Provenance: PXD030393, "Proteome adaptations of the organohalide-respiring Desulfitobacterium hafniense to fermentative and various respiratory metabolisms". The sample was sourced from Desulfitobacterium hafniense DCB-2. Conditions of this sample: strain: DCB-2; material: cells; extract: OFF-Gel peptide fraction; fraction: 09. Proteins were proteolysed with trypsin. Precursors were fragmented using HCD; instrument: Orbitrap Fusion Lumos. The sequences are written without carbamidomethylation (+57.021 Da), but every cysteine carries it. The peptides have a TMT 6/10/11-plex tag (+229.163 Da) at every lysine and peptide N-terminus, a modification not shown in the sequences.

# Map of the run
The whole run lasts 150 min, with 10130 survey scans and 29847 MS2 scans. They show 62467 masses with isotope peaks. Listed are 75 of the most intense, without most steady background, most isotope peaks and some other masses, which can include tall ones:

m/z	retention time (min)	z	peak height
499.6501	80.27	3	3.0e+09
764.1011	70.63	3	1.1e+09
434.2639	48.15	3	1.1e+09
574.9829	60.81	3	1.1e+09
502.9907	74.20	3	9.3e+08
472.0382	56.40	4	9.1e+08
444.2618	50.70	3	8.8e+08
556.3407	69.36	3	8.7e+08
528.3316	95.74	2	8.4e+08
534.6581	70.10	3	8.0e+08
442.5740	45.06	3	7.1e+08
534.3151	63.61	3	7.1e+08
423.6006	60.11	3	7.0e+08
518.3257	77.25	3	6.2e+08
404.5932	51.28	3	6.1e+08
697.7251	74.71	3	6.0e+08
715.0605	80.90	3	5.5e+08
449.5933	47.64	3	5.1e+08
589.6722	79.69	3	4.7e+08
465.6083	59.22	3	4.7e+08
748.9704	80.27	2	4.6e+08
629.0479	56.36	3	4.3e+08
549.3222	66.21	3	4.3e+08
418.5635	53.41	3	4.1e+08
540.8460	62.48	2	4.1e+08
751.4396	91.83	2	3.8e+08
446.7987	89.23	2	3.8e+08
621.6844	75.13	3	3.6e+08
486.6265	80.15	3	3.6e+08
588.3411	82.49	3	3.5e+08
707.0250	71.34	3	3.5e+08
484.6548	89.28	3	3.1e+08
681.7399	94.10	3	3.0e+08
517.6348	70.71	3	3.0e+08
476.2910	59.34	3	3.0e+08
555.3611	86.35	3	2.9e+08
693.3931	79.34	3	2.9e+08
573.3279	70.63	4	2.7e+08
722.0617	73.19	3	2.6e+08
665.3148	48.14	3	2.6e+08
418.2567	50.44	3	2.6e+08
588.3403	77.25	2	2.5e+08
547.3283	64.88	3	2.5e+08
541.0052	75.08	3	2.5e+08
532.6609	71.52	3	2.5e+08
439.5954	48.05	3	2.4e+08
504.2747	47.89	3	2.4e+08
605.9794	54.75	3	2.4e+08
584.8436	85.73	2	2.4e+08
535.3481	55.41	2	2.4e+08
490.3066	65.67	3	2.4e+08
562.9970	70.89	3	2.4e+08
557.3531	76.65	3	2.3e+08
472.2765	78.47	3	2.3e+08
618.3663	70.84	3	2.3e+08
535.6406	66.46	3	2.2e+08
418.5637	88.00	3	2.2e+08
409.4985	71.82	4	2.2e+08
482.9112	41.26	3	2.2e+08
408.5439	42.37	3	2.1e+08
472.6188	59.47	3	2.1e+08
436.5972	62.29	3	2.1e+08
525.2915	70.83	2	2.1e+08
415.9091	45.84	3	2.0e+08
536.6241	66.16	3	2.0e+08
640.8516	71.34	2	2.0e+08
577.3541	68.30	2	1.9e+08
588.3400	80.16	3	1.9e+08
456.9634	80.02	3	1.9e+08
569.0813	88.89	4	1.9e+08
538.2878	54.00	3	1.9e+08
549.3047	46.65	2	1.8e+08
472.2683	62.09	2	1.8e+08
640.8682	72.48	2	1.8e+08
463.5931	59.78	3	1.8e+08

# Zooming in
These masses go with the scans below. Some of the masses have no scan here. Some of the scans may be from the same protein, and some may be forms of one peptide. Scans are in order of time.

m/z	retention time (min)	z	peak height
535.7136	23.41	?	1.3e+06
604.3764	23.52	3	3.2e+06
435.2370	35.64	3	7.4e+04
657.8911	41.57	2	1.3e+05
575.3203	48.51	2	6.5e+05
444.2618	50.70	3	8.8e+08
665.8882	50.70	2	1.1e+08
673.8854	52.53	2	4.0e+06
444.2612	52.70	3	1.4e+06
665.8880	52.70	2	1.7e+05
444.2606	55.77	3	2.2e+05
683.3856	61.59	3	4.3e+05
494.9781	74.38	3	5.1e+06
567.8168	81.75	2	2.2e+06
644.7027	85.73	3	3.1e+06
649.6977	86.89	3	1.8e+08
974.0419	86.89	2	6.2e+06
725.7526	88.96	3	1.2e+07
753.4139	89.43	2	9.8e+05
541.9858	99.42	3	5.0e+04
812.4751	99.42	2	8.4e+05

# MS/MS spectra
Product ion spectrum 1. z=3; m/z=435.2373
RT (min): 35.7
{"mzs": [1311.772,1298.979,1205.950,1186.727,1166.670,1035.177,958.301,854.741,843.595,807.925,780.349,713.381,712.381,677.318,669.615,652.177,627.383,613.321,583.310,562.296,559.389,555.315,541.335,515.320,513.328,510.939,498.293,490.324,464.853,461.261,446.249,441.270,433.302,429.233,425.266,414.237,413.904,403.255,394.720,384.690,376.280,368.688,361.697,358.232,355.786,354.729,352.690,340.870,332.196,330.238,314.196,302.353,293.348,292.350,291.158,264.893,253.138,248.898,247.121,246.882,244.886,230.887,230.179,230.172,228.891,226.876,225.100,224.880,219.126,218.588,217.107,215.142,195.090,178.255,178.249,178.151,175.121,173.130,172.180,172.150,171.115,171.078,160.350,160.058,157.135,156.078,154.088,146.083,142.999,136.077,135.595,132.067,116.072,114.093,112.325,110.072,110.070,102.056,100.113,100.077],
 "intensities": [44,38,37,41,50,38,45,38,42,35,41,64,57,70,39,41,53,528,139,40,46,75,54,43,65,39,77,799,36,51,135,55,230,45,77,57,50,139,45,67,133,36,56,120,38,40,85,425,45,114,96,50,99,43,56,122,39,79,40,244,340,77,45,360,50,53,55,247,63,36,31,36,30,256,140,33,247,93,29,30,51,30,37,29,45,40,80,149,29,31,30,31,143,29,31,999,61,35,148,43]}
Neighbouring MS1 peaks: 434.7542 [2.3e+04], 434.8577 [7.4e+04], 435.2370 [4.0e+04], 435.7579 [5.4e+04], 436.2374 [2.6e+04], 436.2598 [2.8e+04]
Ions assigned:
* 110.072 = H immonium
* 230.172 = cleaved tag
* 314.196 = y4++
* 330.238 = a1
* 358.232 = b1
* 376.280 = y1
* 413.904 = precursor-CH4SO+++
* 414.237 = precursor-CH4SO+++ iso1
* 429.233 = precursor-H2O+++
* 433.302 = y2
* 441.270 = b2-CH4SO
* 490.324 = y3
* 498.293 = b3-CH4SO
* 562.296 = b3
* 613.321 = b4-CH4SO
* 627.383 = y4
* 677.318 = b4
Peptide call: QM[+15.9949]GDHGGK
Certainty: 0.99
Alternatives: none close

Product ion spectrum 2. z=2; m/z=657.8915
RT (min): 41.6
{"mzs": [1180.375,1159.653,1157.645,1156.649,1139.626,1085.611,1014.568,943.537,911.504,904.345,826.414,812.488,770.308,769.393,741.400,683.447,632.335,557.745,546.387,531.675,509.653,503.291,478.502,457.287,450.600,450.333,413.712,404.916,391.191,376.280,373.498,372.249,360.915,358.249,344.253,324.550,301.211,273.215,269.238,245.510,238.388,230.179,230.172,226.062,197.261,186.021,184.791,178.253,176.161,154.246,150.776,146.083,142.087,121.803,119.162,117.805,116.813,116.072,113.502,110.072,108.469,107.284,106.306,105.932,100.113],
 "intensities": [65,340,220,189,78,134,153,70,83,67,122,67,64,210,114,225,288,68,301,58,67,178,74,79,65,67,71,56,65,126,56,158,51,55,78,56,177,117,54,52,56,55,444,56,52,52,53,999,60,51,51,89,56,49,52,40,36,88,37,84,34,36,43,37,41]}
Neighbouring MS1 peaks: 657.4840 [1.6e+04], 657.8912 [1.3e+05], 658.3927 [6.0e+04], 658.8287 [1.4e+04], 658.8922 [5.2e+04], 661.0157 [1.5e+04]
Ions assigned:
* 110.072 = H immonium
* 230.172 = cleaved tag
* 273.215 = a1
* 301.211 = b1
* 344.253 = a2
* 372.249 = b2
* 376.280 = y1
* 413.712 = b6++
* 503.291 = b3
* 546.387 = y3
* 632.335 = b4
* 683.447 = y4
* 741.400 = a5
* 769.393 = b5
* 812.488 = y5
* 826.414 = b6
* 943.537 = y6
* 1014.568 = y7
Peptide call: AAMEHGLK
Certainty: 0.99
Alternatives: none close

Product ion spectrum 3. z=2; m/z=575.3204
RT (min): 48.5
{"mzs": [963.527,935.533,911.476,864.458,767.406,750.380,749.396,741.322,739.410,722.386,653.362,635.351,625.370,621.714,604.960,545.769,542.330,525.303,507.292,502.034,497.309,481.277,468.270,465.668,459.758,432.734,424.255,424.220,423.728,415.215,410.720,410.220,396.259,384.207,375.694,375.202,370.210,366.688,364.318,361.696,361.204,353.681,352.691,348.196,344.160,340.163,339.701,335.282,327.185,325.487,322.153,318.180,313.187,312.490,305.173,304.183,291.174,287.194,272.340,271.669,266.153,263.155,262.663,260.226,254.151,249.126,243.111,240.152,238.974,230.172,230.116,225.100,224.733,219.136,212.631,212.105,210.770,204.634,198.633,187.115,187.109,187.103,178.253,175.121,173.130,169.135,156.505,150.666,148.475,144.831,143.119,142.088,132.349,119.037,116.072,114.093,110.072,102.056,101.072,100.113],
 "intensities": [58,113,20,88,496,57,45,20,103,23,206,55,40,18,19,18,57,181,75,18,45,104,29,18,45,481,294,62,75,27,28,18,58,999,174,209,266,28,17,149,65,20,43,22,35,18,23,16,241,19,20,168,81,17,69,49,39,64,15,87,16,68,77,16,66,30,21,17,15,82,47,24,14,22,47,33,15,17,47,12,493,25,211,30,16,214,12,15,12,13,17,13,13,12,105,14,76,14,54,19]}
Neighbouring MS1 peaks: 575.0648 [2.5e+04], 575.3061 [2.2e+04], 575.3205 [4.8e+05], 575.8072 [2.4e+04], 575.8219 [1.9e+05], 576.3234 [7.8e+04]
Ions assigned:
* 101.072 = Q immonium
* 110.072 = H immonium
* 187.109 = y2
* 212.105 = internal NP
* 230.116 = internal TQ
* 230.172 = cleaved tag
* 243.111 = internal QN
* 287.194 = b1
* 318.180 = b4-H2O++
* 327.185 = b4++
* 340.163 = internal QNP
* 344.160 = internal TQN
* 375.202 = b5-H2O++
* 375.694 = b5-NH3++
* 384.207 = b5++
* 396.259 = a2
* 423.728 = b6-H2O++
* 424.220 = b6-NH3++
* 424.255 = b2
* 432.734 = b6++
* 497.309 = a3
* 507.292 = b3-H2O
* 525.303 = b3
* 625.370 = a4
* 635.351 = b4-H2O
* 653.362 = b4
* 739.410 = a5
* 749.396 = b5-H2O
* 750.380 = b5-NH3
* 767.406 = b5
* 864.458 = b6
* 935.533 = a7
* 963.527 = b7
Peptide call: GHTQNPVPA
Certainty: 0.99
Alternatives: none close

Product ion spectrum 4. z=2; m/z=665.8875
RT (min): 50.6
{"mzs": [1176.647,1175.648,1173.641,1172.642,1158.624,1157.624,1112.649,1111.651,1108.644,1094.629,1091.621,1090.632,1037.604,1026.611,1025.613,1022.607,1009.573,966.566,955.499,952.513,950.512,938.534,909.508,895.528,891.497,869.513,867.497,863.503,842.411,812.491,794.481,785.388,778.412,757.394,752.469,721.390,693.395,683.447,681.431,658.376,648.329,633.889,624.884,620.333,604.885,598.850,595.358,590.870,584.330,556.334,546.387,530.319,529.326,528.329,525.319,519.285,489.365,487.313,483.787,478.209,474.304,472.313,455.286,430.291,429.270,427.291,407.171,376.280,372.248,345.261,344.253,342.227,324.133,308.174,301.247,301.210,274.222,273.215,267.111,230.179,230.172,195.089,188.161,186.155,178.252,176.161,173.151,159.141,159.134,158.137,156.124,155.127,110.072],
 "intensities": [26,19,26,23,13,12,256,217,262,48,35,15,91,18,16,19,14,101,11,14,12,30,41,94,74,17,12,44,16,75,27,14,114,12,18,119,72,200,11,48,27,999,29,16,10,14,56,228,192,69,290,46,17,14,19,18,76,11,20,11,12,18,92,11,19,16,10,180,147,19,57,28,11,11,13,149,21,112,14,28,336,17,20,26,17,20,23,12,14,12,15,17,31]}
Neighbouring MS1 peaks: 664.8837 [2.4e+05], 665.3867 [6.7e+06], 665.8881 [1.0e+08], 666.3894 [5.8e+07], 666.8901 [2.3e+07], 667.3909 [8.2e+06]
Against scan 2, the neutral mass is about 15.99 Da heavier. Shared peaks include scan 2's b1, b2, y1, y3, y4 and y5. Shifted by that mass: that scan's b3 to 519.285, b4 to 648.329, b5 to 785.388, b6 to 842.411.
Ions assigned:
* 110.072 = H immonium
* 230.172 = cleaved tag
* 273.215 = a1
* 301.210 = b1
* 308.174 = internal HGL
* 324.133 = internal EHG
* 342.227 = y4++
* 344.253 = a2
* 372.248 = b2
* 376.280 = y1
* 455.286 = b3-CH4SO
* 489.365 = y2
* 519.285 = b3
* 546.387 = y3
* 584.330 = b4-CH4SO
* 620.333 = a4
* 633.889 = precursor-CH4SO++
* 648.329 = b4
* 683.447 = y4
* 721.390 = b5-CH4SO
* 757.394 = a5
* 778.412 = b6-CH4SO
* 785.388 = b5
* 794.481 = y5-H2O
* 812.491 = y5
* 842.411 = b6
* 891.497 = b7-CH4SO
* 895.528 = y6-CH4SO
* 955.499 = b7
* 966.566 = y7-CH4SO
Peptide call: AAM[+15.9949]EHGLK
Certainty: 0.99
Alternatives: none close

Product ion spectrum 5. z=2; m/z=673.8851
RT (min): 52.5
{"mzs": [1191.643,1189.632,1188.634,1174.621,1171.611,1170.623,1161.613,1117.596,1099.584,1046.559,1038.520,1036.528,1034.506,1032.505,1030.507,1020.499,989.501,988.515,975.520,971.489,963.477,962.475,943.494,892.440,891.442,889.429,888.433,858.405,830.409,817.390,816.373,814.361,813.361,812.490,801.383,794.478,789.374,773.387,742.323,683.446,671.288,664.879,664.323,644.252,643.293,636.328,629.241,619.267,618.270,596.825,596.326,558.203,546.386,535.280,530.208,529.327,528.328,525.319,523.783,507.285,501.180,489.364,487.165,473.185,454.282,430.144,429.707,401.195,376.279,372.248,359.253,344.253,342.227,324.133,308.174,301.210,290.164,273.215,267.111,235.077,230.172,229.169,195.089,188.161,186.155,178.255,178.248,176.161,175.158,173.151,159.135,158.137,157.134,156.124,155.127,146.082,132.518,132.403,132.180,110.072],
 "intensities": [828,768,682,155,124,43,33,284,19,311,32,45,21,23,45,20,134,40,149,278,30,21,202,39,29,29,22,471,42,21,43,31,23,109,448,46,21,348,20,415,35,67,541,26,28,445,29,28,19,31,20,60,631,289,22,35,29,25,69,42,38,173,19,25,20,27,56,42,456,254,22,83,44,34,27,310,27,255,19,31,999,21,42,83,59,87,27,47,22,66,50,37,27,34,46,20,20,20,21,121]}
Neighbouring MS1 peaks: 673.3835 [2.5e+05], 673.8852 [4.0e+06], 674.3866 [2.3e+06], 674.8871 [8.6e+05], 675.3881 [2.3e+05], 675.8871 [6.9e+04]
Against scan 2, the neutral mass is about 31.99 Da heavier. Shared peaks include that scan's b1, b2, y1, y3, y4 and y5. Moved by the same mass, divided by the ion's charge: that scan's b3 to 535.280, b4 to 664.323, b5 to 801.383, b6 to 858.405, b6++ to 429.707.
Ions assigned:
* 110.072 = H immonium
* 195.089 = internal HG
* 230.172 = cleaved tag
* 235.077 = internal AM[+31.9898]
* 267.111 = internal EH
* 273.215 = a1
* 301.210 = b1
* 308.174 = internal HGL
* 324.133 = internal EHG
* 342.227 = y4++
* 344.253 = a2
* 359.253 = y1-NH3
* 372.248 = b2
* 376.279 = y1
* 401.195 = b5++
* 429.707 = b6++
* 430.144 = internal M[+31.9898]EH
* 487.165 = internal M[+31.9898]EHG
* 489.364 = y2
* 501.180 = internal AM[+31.9898]EH
* 507.285 = a3
* 523.783 = y7++
* 535.280 = b3
* 546.386 = y3
* 636.328 = a4
* 664.323 = b4
* 664.879 = precursor-H2O++
* 683.446 = y4
* 773.387 = a5
* 794.478 = y5-H2O
* 801.383 = b5
* 812.490 = y5
* 830.409 = a6
* 858.405 = b6
* 943.494 = a7
* 971.489 = b7
* 975.520 = y6
* 1046.559 = y7
Peptide call: AAM[+31.9898]EHGLK
Certainty: 0.90
Alternatives: none close

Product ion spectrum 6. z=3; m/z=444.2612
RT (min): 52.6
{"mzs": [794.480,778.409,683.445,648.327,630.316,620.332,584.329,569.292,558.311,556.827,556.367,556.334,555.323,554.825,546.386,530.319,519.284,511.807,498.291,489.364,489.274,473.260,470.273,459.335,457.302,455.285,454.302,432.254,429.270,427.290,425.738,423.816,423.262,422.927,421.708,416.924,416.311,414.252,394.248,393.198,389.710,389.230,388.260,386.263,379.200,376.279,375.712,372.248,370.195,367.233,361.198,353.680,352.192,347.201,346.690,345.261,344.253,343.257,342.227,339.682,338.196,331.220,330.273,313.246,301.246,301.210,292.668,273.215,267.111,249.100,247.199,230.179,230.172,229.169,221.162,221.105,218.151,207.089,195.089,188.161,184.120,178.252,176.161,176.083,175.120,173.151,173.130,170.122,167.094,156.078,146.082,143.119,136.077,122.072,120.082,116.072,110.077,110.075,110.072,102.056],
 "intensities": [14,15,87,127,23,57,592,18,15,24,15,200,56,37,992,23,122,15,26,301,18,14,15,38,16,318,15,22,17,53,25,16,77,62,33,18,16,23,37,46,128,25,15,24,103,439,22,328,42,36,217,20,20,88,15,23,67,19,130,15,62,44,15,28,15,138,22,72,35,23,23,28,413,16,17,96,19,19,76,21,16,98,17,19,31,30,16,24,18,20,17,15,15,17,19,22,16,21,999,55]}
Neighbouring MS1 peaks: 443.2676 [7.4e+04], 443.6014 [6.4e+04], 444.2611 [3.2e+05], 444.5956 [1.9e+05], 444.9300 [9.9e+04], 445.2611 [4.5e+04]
Same neutral mass as scan 4, at another charge, but 2 min later. Shared peaks include scan 4's b2, b3, b4, y1, y2, y3, y4 and y4++.
Ions assigned:
* 102.056 = E immonium
* 110.072 = H immonium
* 167.094 = internal HG-CO
* 195.089 = internal HG
* 230.172 = cleaved tag
* 249.100 = internal EH-H2O
* 267.111 = internal EH
* 273.215 = a1
* 301.210 = b1
* 342.227 = y4++
* 344.253 = a2
* 372.248 = b2
* 376.279 = y1
* 393.198 = b5++
* 421.708 = b6++
* 422.927 = precursor-CH4SO+++
* 423.262 = precursor-CH4SO+++ iso1
* 455.285 = b3-CH4SO
* 489.364 = y2
* 519.284 = b3
* 546.386 = y3
* 584.329 = b4-CH4SO
* 620.332 = a4
* 630.316 = b4-H2O
* 648.327 = b4
* 683.445 = y4
* 778.409 = b6-CH4SO
* 794.480 = y5-H2O
Peptide call: AAM[+15.9949]EHGLK
Certainty: 0.99
Alternatives: none close

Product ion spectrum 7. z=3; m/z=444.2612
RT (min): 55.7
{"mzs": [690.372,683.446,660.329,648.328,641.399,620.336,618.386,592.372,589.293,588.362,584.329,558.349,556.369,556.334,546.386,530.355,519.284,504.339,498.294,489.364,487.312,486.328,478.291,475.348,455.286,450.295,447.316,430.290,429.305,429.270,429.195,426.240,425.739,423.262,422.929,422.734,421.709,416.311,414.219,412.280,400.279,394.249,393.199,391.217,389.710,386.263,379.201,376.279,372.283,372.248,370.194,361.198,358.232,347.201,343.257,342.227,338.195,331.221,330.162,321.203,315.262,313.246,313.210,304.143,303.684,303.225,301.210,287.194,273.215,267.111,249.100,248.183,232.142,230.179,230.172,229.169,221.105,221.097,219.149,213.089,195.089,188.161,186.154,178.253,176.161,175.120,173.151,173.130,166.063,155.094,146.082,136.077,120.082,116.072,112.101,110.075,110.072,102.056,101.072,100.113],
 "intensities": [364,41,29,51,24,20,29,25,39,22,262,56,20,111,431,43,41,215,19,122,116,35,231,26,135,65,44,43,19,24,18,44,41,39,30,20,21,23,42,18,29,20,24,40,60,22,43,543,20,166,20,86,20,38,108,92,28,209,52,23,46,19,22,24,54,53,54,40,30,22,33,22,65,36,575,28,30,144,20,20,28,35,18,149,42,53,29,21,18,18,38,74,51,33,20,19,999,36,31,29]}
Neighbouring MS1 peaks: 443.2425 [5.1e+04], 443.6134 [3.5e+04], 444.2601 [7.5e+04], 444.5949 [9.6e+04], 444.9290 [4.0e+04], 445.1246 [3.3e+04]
The same precursor as scan 6, but 3 min later. Recurring here: that scan's b4, b5++, b6++, y1, y2, y3, y4 and y4++.
Ions assigned:
* 102.056 = E immonium
* 110.072 = H immonium
* 230.172 = cleaved tag
* 273.215 = a1
* 301.210 = b1
* 342.227 = y4++
* 372.248 = b2
* 376.279 = y1
* 393.199 = b5++
* 421.709 = b6++
* 422.929 = precursor-CH4SO+++
* 423.262 = precursor-CH4SO+++ iso1
* 455.286 = b3-CH4SO
* 489.364 = y2
* 519.284 = b3
* 546.386 = y3
* 584.329 = b4-CH4SO
* 620.336 = a4
* 648.328 = b4
* 683.446 = y4
Peptide call: AAM[+15.9949]EHGLK
Certainty: 0.99
Alternatives: none close

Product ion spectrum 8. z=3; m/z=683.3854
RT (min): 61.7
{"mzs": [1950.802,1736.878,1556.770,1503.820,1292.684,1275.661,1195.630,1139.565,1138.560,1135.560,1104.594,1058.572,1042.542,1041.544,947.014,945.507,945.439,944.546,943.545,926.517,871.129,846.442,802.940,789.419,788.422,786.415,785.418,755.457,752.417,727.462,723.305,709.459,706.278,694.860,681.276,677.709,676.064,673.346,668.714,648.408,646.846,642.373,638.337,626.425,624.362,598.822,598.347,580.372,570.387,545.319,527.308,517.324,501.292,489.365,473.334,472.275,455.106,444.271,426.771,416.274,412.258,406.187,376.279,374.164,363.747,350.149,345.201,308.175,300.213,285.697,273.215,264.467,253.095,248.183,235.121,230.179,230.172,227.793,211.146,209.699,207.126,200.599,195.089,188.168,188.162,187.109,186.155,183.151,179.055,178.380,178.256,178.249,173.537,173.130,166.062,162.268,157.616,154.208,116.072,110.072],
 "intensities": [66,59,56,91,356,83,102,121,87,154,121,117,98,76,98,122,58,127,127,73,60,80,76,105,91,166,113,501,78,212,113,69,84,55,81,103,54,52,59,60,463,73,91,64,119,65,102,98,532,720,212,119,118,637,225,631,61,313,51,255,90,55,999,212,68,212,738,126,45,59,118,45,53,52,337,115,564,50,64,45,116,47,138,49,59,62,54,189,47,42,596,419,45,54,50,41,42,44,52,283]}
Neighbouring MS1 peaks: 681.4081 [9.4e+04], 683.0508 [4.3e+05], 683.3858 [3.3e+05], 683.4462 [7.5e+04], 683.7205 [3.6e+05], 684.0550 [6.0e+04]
Ions assigned:
* 110.072 = H immonium
* 183.151 = internal PI-CO
* 207.126 = internal PH-CO
* 211.146 = internal PI
* 230.172 = cleaved tag
* 235.121 = internal PH
* 253.095 = internal HN[+0.9840]
* 285.697 = y3++
* 345.201 = b1
* 350.149 = internal PHN[+0.9840]
* 363.747 = y4++
* 374.164 = internal GCR
* 376.279 = y1
* 416.274 = a2
* 444.271 = b2
* 472.275 = y6++
* 473.334 = y2
* 517.324 = a3
* 527.308 = b3-H2O
* 545.319 = b3
* 570.387 = y3
* 624.362 = b4-H2O
* 638.337 = y9-NH3++
* 642.373 = b4
* 646.846 = y9++
* 709.459 = y4-NH3
* 723.305 = internal PHN[+0.9840]GCR
* 727.462 = a5
* 755.457 = b5
* 926.517 = y6-NH3
* 943.545 = y6
* 944.546 = y6 iso1
* 1041.544 = y7-NH3
* 1042.542 = y7-NH3 iso1
* 1058.572 = y7
* 1104.594 = b8
* 1195.630 = y8
* 1275.661 = y9-NH3
* 1292.684 = y9
Peptide call: DVTPIPHN[+0.9840]GCRPPK picked at isotope +1
Certainty: 0.90
Alternatives: none close

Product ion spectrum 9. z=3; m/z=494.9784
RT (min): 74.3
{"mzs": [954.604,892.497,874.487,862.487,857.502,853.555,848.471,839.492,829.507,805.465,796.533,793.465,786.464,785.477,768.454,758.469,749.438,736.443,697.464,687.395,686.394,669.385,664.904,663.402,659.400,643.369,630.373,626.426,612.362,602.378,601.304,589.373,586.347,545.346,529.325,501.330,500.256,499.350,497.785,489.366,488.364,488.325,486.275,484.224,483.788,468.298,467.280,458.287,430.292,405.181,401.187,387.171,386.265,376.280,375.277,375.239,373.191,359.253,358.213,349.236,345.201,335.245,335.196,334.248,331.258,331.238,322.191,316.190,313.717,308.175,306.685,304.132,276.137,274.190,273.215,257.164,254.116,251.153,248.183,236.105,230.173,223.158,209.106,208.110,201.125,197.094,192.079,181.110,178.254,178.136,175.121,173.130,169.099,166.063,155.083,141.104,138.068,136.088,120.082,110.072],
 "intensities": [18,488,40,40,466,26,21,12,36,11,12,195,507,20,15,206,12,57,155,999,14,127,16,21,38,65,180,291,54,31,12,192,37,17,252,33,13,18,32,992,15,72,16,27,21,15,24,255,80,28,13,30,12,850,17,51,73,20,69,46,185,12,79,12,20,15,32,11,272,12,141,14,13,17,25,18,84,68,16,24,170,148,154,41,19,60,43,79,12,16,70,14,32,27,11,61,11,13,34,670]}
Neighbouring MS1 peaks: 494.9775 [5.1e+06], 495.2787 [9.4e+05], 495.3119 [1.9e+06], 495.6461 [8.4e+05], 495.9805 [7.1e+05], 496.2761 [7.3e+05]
Ions assigned:
* 110.072 = H immonium
* 181.110 = internal AH-CO
* 209.106 = internal AH
* 223.158 = internal HI-CO
* 230.173 = cleaved tag
* 251.153 = internal HI
* 308.175 = internal VAH
* 313.717 = y3++
* 322.191 = internal AHI
* 345.201 = b1
* 349.236 = y4++
* 359.253 = y1-NH3
* 376.280 = y1
* 430.292 = a2
* 458.287 = b2
* 489.366 = y2
* 497.785 = b8++
* 501.330 = a3
* 529.325 = b3
* 602.378 = a4
* 612.362 = b4-H2O
* 626.426 = y3
* 630.373 = b4
* 659.400 = a5
* 669.385 = b5-H2O
* 687.395 = b5
* 697.464 = y4
* 758.469 = a6
* 768.454 = b6-H2O
* 786.464 = b6
* 796.533 = y5
* 829.507 = a7
* 839.492 = b7-H2O
* 853.555 = y6
* 857.502 = b7
* 954.604 = y7
Peptide call: N[+0.9840]IATGVAHIK
Certainty: 0.99
Alternatives: none close

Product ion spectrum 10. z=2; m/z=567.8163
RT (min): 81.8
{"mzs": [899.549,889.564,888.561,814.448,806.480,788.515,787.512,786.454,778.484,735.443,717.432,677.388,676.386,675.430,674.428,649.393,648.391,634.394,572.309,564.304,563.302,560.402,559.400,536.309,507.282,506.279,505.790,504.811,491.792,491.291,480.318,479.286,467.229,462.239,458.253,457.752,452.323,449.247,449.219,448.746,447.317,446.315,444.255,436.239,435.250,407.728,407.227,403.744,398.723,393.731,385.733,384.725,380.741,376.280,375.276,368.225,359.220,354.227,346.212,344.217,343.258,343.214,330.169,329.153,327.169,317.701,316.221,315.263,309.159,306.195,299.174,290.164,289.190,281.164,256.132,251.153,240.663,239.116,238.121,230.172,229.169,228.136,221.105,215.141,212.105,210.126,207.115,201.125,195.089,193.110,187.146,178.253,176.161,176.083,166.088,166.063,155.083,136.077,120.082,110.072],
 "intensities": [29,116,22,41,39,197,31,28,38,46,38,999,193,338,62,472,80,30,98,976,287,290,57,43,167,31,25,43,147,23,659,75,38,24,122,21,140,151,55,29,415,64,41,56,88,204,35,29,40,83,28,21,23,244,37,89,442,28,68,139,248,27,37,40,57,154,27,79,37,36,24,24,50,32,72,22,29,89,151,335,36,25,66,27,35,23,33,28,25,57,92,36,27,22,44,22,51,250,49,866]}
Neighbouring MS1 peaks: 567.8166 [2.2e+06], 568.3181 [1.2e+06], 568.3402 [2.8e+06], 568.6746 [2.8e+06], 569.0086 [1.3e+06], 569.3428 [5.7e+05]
Ions assigned:
* 110.072 = H immonium
* 120.082 = F immonium
* 136.077 = Y immonium
* 166.088 = y1
* 230.172 = cleaved tag
* 238.121 = internal PGT-H2O
* 256.132 = internal PGT
* 315.263 = a1
* 317.701 = b4++
* 327.169 = internal PGTA
* 329.153 = y2
* 343.258 = b1
* 359.220 = b5-H2O++
* 368.225 = b5++
* 403.744 = b6++
* 452.323 = a2
* 480.318 = b2
* 634.394 = b4
* 717.432 = b5-H2O
* 735.443 = b5
* 778.484 = a6
* 806.480 = b6
Peptide call: LHPGTAYF
Certainty: 0.98
Alternatives: none close

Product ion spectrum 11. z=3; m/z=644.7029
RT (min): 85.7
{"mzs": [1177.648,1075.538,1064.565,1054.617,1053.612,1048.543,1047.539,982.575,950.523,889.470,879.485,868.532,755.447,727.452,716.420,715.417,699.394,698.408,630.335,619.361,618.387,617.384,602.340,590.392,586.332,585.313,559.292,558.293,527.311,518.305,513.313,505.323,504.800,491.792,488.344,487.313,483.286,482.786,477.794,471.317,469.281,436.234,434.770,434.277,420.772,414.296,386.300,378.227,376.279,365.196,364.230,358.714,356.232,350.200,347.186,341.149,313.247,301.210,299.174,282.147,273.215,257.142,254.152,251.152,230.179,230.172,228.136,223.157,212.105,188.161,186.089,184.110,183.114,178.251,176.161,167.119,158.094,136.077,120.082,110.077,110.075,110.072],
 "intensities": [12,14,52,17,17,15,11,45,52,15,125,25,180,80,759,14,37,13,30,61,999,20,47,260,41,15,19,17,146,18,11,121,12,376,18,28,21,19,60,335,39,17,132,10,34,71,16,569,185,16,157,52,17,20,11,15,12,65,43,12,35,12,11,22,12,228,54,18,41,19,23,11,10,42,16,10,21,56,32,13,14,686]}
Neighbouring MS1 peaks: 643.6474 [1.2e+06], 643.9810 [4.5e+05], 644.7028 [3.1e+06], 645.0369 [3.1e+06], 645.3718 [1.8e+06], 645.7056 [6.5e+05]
Ions assigned:
* 110.072 = H immonium
* 120.082 = F immonium
* 136.077 = Y immonium
* 158.094 = internal NA-CO
* 184.110 = internal PN-CO
* 186.089 = internal NA
* 212.105 = internal PN
* 223.157 = internal HL-CO
* 228.136 = internal LN
* 230.172 = cleaved tag
* 251.152 = internal HL
* 273.215 = a1
* 299.174 = internal LNA
* 301.210 = b1
* 341.149 = internal PNE
* 350.200 = y4-NH3++
* 358.714 = y4++
* 365.196 = internal HLN
* 376.279 = y1
* 378.227 = b5++
* 386.300 = a2
* 414.296 = b2
* 434.770 = b6++
* 436.234 = internal HLNA
* 471.317 = b3
* 482.786 = b7-H2O++
* 483.286 = b7-H2O++ iso1
* 487.313 = y2-H2O
* 491.792 = b7++
* 505.323 = y2
* 518.305 = b8-H2O++
* 527.311 = b8++
* 590.392 = a4
* 602.340 = y3-NH3
* 618.387 = b4
* 619.361 = y3
* 698.408 = y4-H2O
* 699.394 = y4-NH3
* 716.420 = y4
* 727.452 = a5
* 755.447 = b5
* 868.532 = b6
* 879.485 = y5
* 950.523 = y6
* 982.575 = b7
* 1047.539 = y7-NH3
* 1048.543 = y7-NH3 iso1
* 1053.612 = b8
* 1054.617 = b8 iso1
* 1064.565 = y7
* 1177.648 = y8
Peptide call: ALGFHLNAYPNEK
Certainty: 0.99
Alternatives: none close

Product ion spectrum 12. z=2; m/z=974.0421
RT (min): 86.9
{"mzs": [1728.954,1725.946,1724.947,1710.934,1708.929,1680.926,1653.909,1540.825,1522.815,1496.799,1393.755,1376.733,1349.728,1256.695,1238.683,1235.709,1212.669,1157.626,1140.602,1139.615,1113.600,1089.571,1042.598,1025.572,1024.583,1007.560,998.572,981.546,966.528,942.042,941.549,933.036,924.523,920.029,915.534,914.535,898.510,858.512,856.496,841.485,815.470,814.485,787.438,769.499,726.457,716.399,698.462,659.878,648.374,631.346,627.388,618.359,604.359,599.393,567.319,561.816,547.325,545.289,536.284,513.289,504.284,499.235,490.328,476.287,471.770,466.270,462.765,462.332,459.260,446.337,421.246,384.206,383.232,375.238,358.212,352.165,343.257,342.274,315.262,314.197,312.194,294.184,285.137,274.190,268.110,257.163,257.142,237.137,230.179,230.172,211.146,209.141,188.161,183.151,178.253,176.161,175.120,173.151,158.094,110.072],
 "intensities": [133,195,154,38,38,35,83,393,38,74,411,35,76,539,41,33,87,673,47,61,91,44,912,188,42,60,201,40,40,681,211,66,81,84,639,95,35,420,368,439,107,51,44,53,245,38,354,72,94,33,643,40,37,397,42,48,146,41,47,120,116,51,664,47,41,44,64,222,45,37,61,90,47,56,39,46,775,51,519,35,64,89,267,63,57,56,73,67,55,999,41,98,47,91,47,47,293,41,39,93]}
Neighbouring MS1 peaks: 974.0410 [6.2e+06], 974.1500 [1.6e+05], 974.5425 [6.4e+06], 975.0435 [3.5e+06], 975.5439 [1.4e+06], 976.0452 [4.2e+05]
Ions assigned:
* 110.072 = H immonium
* 158.094 = y1-NH3
* 175.120 = y1
* 230.172 = cleaved tag
* 257.163 = y2-NH3
* 274.190 = y2
* 294.184 = internal PIT-H2O
* 312.194 = internal PIT
* 315.262 = a1
* 343.257 = b1
* 352.165 = internal HVD
* 358.212 = y3-NH3
* 375.238 = y3
* 383.232 = internal PITA
* 384.206 = internal FHV
* 421.246 = y8-NH3++
* 459.260 = y4-NH3
* 462.332 = a2
* 476.287 = y4
* 490.328 = b2
* 499.235 = internal FHVD
* 536.284 = b7-H2O++
* 545.289 = b7++
* 547.325 = y5
* 599.393 = a3
* 627.388 = b3
* 631.346 = y6-NH3
* 648.374 = y6
* 698.462 = a4
* 726.457 = b4
* 841.485 = b5
* 858.512 = y8
* 924.523 = b6-H2O
* 941.549 = y9-CH4SO
* 942.042 = precursor-CH4SO++
* 1025.572 = b7-CH4SO
* 1042.598 = y10-CH4SO
* 1089.571 = b7
* 1157.626 = y11-CH4SO
* 1235.709 = b9-CH4SO
* 1256.695 = y12-CH4SO
* 1393.755 = y13-CH4SO
* 1540.825 = y14-CH4SO
Peptide call: IFHVDTM[+15.9949]PITATTVR
Certainty: 0.99
Alternatives: none close

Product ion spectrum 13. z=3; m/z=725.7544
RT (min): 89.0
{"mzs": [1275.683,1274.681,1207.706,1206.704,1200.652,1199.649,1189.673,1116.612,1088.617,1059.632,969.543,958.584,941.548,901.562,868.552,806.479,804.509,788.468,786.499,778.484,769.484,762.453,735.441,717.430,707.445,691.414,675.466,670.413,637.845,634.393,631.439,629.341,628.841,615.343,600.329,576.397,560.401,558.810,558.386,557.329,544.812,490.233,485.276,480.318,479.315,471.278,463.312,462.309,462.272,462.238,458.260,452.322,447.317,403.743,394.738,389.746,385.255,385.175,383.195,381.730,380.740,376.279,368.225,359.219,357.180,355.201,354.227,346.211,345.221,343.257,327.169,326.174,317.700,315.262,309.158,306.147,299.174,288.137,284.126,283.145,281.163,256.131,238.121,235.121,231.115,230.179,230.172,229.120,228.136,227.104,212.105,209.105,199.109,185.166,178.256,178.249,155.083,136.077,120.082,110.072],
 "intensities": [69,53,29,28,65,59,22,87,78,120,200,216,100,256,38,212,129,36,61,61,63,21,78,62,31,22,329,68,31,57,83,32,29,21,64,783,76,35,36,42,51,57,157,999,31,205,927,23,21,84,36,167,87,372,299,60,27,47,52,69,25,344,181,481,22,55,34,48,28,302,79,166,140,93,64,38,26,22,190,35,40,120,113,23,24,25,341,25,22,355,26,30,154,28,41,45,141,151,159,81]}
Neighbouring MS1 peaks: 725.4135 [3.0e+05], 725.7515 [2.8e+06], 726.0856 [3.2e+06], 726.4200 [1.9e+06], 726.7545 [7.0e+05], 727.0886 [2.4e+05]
Compared with scan 10, this peptide measures about 1040.62 Da heavier. Recurring here: scan 10's b1, b2, b4, b4++, b5, b5++, b6 and b6++. Shifted by that mass: scan 10's y1 to 1206.704 (y9 here).
Ions assigned:
* 110.072 = H immonium
* 120.082 = F immonium
* 136.077 = Y immonium
* 155.083 = internal PG
* 199.109 = internal PE-CO
* 227.104 = internal PE
* 229.120 = internal EV
* 230.172 = cleaved tag
* 235.121 = internal HP
* 238.121 = internal PGT-H2O
* 256.131 = internal PGT
* 284.126 = internal GPE
* 288.137 = internal FTG-H2O
* 306.147 = internal FTG
* 315.262 = a1
* 317.700 = b4++
* 326.174 = internal PEV
* 327.169 = internal PGTA
* 343.257 = b1
* 359.219 = b5-H2O++
* 368.225 = b5++
* 376.279 = y1
* 383.195 = internal GPEV
* 385.175 = internal TGPE
* 394.738 = b6-H2O++
* 403.743 = b6++
* 452.322 = a2
* 462.309 = b2-H2O
* 463.312 = y2
* 471.278 = y7-NH3++
* 480.318 = b2
* 485.276 = b7++
* 490.233 = internal PGTAY
* 558.386 = y3-H2O
* 558.810 = b8++
* 576.397 = y3
* 600.329 = b9-H2O++
* 628.841 = b10-H2O++
* 629.341 = b10-H2O++ iso1
* 634.393 = b4
* 637.845 = b10++
* 675.466 = y4
* 707.445 = a5
* 717.430 = b5-H2O
* 735.441 = b5
* 778.484 = a6
* 786.499 = y5-H2O
* 788.468 = b6-H2O
* 804.509 = y5
* 806.479 = b6
* 901.562 = y6
* 941.548 = a7
* 958.584 = y7
* 969.543 = b7
* 1059.632 = y8
* 1088.617 = a8
* 1116.612 = b8
* 1189.673 = y9-NH3
* 1199.649 = b9-H2O
* 1200.652 = b9-H2O iso1
* 1206.704 = y9
* 1207.706 = y9 iso1
* 1274.681 = b10
* 1275.683 = b10 iso1
Peptide call: LHPGTAYFTGPEVISK
Certainty: 0.99
Alternatives: none close

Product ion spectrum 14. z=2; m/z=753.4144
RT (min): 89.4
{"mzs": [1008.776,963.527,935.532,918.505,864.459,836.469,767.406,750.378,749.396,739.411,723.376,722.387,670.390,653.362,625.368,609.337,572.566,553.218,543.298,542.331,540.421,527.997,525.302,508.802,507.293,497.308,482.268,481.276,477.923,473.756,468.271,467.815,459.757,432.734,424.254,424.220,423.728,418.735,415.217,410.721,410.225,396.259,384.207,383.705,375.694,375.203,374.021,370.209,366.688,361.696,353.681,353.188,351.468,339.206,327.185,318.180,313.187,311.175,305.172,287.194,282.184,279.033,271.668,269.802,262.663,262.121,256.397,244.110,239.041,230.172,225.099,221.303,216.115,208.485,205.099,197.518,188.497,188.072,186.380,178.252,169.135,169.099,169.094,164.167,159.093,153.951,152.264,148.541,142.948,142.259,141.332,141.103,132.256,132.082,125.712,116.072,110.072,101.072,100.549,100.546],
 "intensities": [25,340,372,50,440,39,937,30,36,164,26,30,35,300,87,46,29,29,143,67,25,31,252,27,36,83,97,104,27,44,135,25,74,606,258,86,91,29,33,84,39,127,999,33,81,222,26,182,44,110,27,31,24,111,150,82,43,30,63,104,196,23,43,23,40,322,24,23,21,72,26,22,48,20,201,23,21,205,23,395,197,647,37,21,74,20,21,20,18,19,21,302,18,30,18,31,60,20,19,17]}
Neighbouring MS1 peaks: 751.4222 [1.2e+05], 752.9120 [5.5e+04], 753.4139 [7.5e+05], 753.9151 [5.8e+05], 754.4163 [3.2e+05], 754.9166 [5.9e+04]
Compared with scan 3, the neutral mass is about 356.19 Da heavier. Shared peaks include scan 3's b1, b2, b3, b4, b5, b6, b6++ and b7. Shifted by that mass: that scan's y2 to 543.298 (y5 here).
Ions assigned:
* 101.072 = Q immonium
* 110.072 = H immonium
* 141.103 = internal PA-CO
* 159.093 = W immonium
* 169.099 = internal PA
* 205.099 = y1
* 230.172 = cleaved tag
* 244.110 = y2-H2O
* 262.121 = y2
* 282.184 = internal PAL
* 287.194 = b1
* 311.175 = internal NPV
* 339.206 = internal PALG
* 375.203 = y3
* 396.259 = a2
* 423.728 = b6-H2O++
* 424.220 = b6-NH3++
* 424.254 = b2
* 432.734 = b6++
* 473.756 = b7-NH3++
* 482.268 = b7++
* 497.308 = a3
* 507.293 = b3-H2O
* 525.302 = b3
* 543.298 = y5
* 625.368 = a4
* 653.362 = b4
* 739.411 = a5
* 749.396 = b5-H2O
* 750.378 = b5-NH3
* 767.406 = b5
* 836.469 = a6
* 864.459 = b6
* 935.532 = a7
* 963.527 = b7
Peptide call: GHTQNPVPALGW
Certainty: 0.99
Alternatives: none close

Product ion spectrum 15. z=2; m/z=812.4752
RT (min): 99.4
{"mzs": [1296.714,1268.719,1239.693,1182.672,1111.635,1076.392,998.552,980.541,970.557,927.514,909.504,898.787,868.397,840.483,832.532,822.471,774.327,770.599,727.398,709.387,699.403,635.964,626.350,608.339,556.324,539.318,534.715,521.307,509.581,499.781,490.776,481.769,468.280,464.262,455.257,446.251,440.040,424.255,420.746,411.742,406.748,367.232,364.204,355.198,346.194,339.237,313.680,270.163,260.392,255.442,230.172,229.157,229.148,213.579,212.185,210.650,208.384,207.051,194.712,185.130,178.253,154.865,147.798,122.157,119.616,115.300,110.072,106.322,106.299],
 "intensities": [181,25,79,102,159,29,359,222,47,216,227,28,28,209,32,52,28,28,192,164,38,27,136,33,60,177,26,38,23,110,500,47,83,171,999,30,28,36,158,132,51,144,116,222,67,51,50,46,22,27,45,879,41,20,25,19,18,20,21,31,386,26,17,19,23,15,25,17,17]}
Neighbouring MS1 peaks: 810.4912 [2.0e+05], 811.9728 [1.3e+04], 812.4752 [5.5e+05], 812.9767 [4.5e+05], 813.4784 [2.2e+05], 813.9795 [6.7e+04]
Ions assigned:
* 110.072 = H immonium
* 185.130 = internal AL
* 229.157 = y2
* 230.172 = cleaved tag
* 339.237 = a1
* 367.232 = b1
* 455.257 = b7-H2O++
* 464.262 = b7++
* 468.280 = b2
* 490.776 = b8-H2O++
* 499.781 = b8++
* 521.307 = b3-H2O
* 539.318 = b3
* 556.324 = b9++
* 608.339 = b4-H2O
* 626.350 = b4
* 699.403 = a5
* 709.387 = b5-H2O
* 727.398 = b5
* 822.471 = b6-H2O
* 840.483 = b6
* 909.504 = b7-H2O
* 927.514 = b7
* 970.557 = a8
* 980.541 = b8-H2O
* 998.552 = b8
* 1111.635 = b9
* 1182.672 = b10
* 1239.693 = b11
* 1268.719 = a12
* 1296.714 = b12
Peptide call: HTASTLSALAGGVPL
Certainty: 0.99
Alternatives: none close

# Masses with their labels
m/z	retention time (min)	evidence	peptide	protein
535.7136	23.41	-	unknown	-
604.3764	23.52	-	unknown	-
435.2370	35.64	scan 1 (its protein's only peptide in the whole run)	QM[+15.9949]GDHGGK	Radical SAM domain protein (B8FTU1) (rests on one peptide)
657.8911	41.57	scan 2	AAMEHGLK	rpsK
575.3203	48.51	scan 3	GHTQNPVPA	Metalloenzyme domain protein (B8G0M7)
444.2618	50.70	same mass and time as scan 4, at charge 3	AAM[+15.9949]EHGLK	rpsK
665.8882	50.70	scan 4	AAM[+15.9949]EHGLK	rpsK
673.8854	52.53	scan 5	AAM[+31.9898]EHGLK	rpsK
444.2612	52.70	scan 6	AAM[+15.9949]EHGLK	rpsK
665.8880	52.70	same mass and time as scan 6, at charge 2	AAM[+15.9949]EHGLK	rpsK
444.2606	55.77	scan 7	AAM[+15.9949]EHGLK	rpsK
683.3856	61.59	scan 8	DVTPIPHN[+0.9840]GCRPPK picked at isotope +1	rpsK
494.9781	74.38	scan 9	N[+0.9840]IATGVAHIK	rpsK
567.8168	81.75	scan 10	LHPGTAYF	GCN5-related N-acetyltransferase (B8G1H7)
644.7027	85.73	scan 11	ALGFHLNAYPNEK	Metalloenzyme domain protein (B8G0M7)
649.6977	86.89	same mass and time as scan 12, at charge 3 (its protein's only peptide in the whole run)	IFHVDTM[+15.9949]PITATTVR	asd (rests on one peptide)
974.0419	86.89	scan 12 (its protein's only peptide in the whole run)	IFHVDTM[+15.9949]PITATTVR	asd (rests on one peptide)
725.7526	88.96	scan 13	LHPGTAYFTGPEVISK	GCN5-related N-acetyltransferase (B8G1H7)
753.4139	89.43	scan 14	GHTQNPVPALGW	Metalloenzyme domain protein (B8G0M7)
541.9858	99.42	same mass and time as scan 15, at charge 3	HTASTLSALAGGVPL	Metalloenzyme domain protein (B8G0M7)
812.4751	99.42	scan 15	HTASTLSALAGGVPL	Metalloenzyme domain protein (B8G0M7)

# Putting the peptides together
- Scans 2, 4, 5, 6, 7, 8 and 9: 3 peptides of Small ribosomal subunit protein uS11 (rpsK, B8G1Z2). These scans cover residues 15-24, 73-80 and 112-125 of its 129 residues.
- Scans 3, 11, 14 and 15: 4 peptides of Metalloenzyme domain protein (Dhaf_0228, B8G0M7). These scans cover residues 83-95, 137-151 and 263-274 of its 304 residues.
- Scans 10 and 13: 2 peptides of GCN5-related N-acetyltransferase (Dhaf_3210, B8G1H7). These scans cover residues 179-194 of its 304 residues.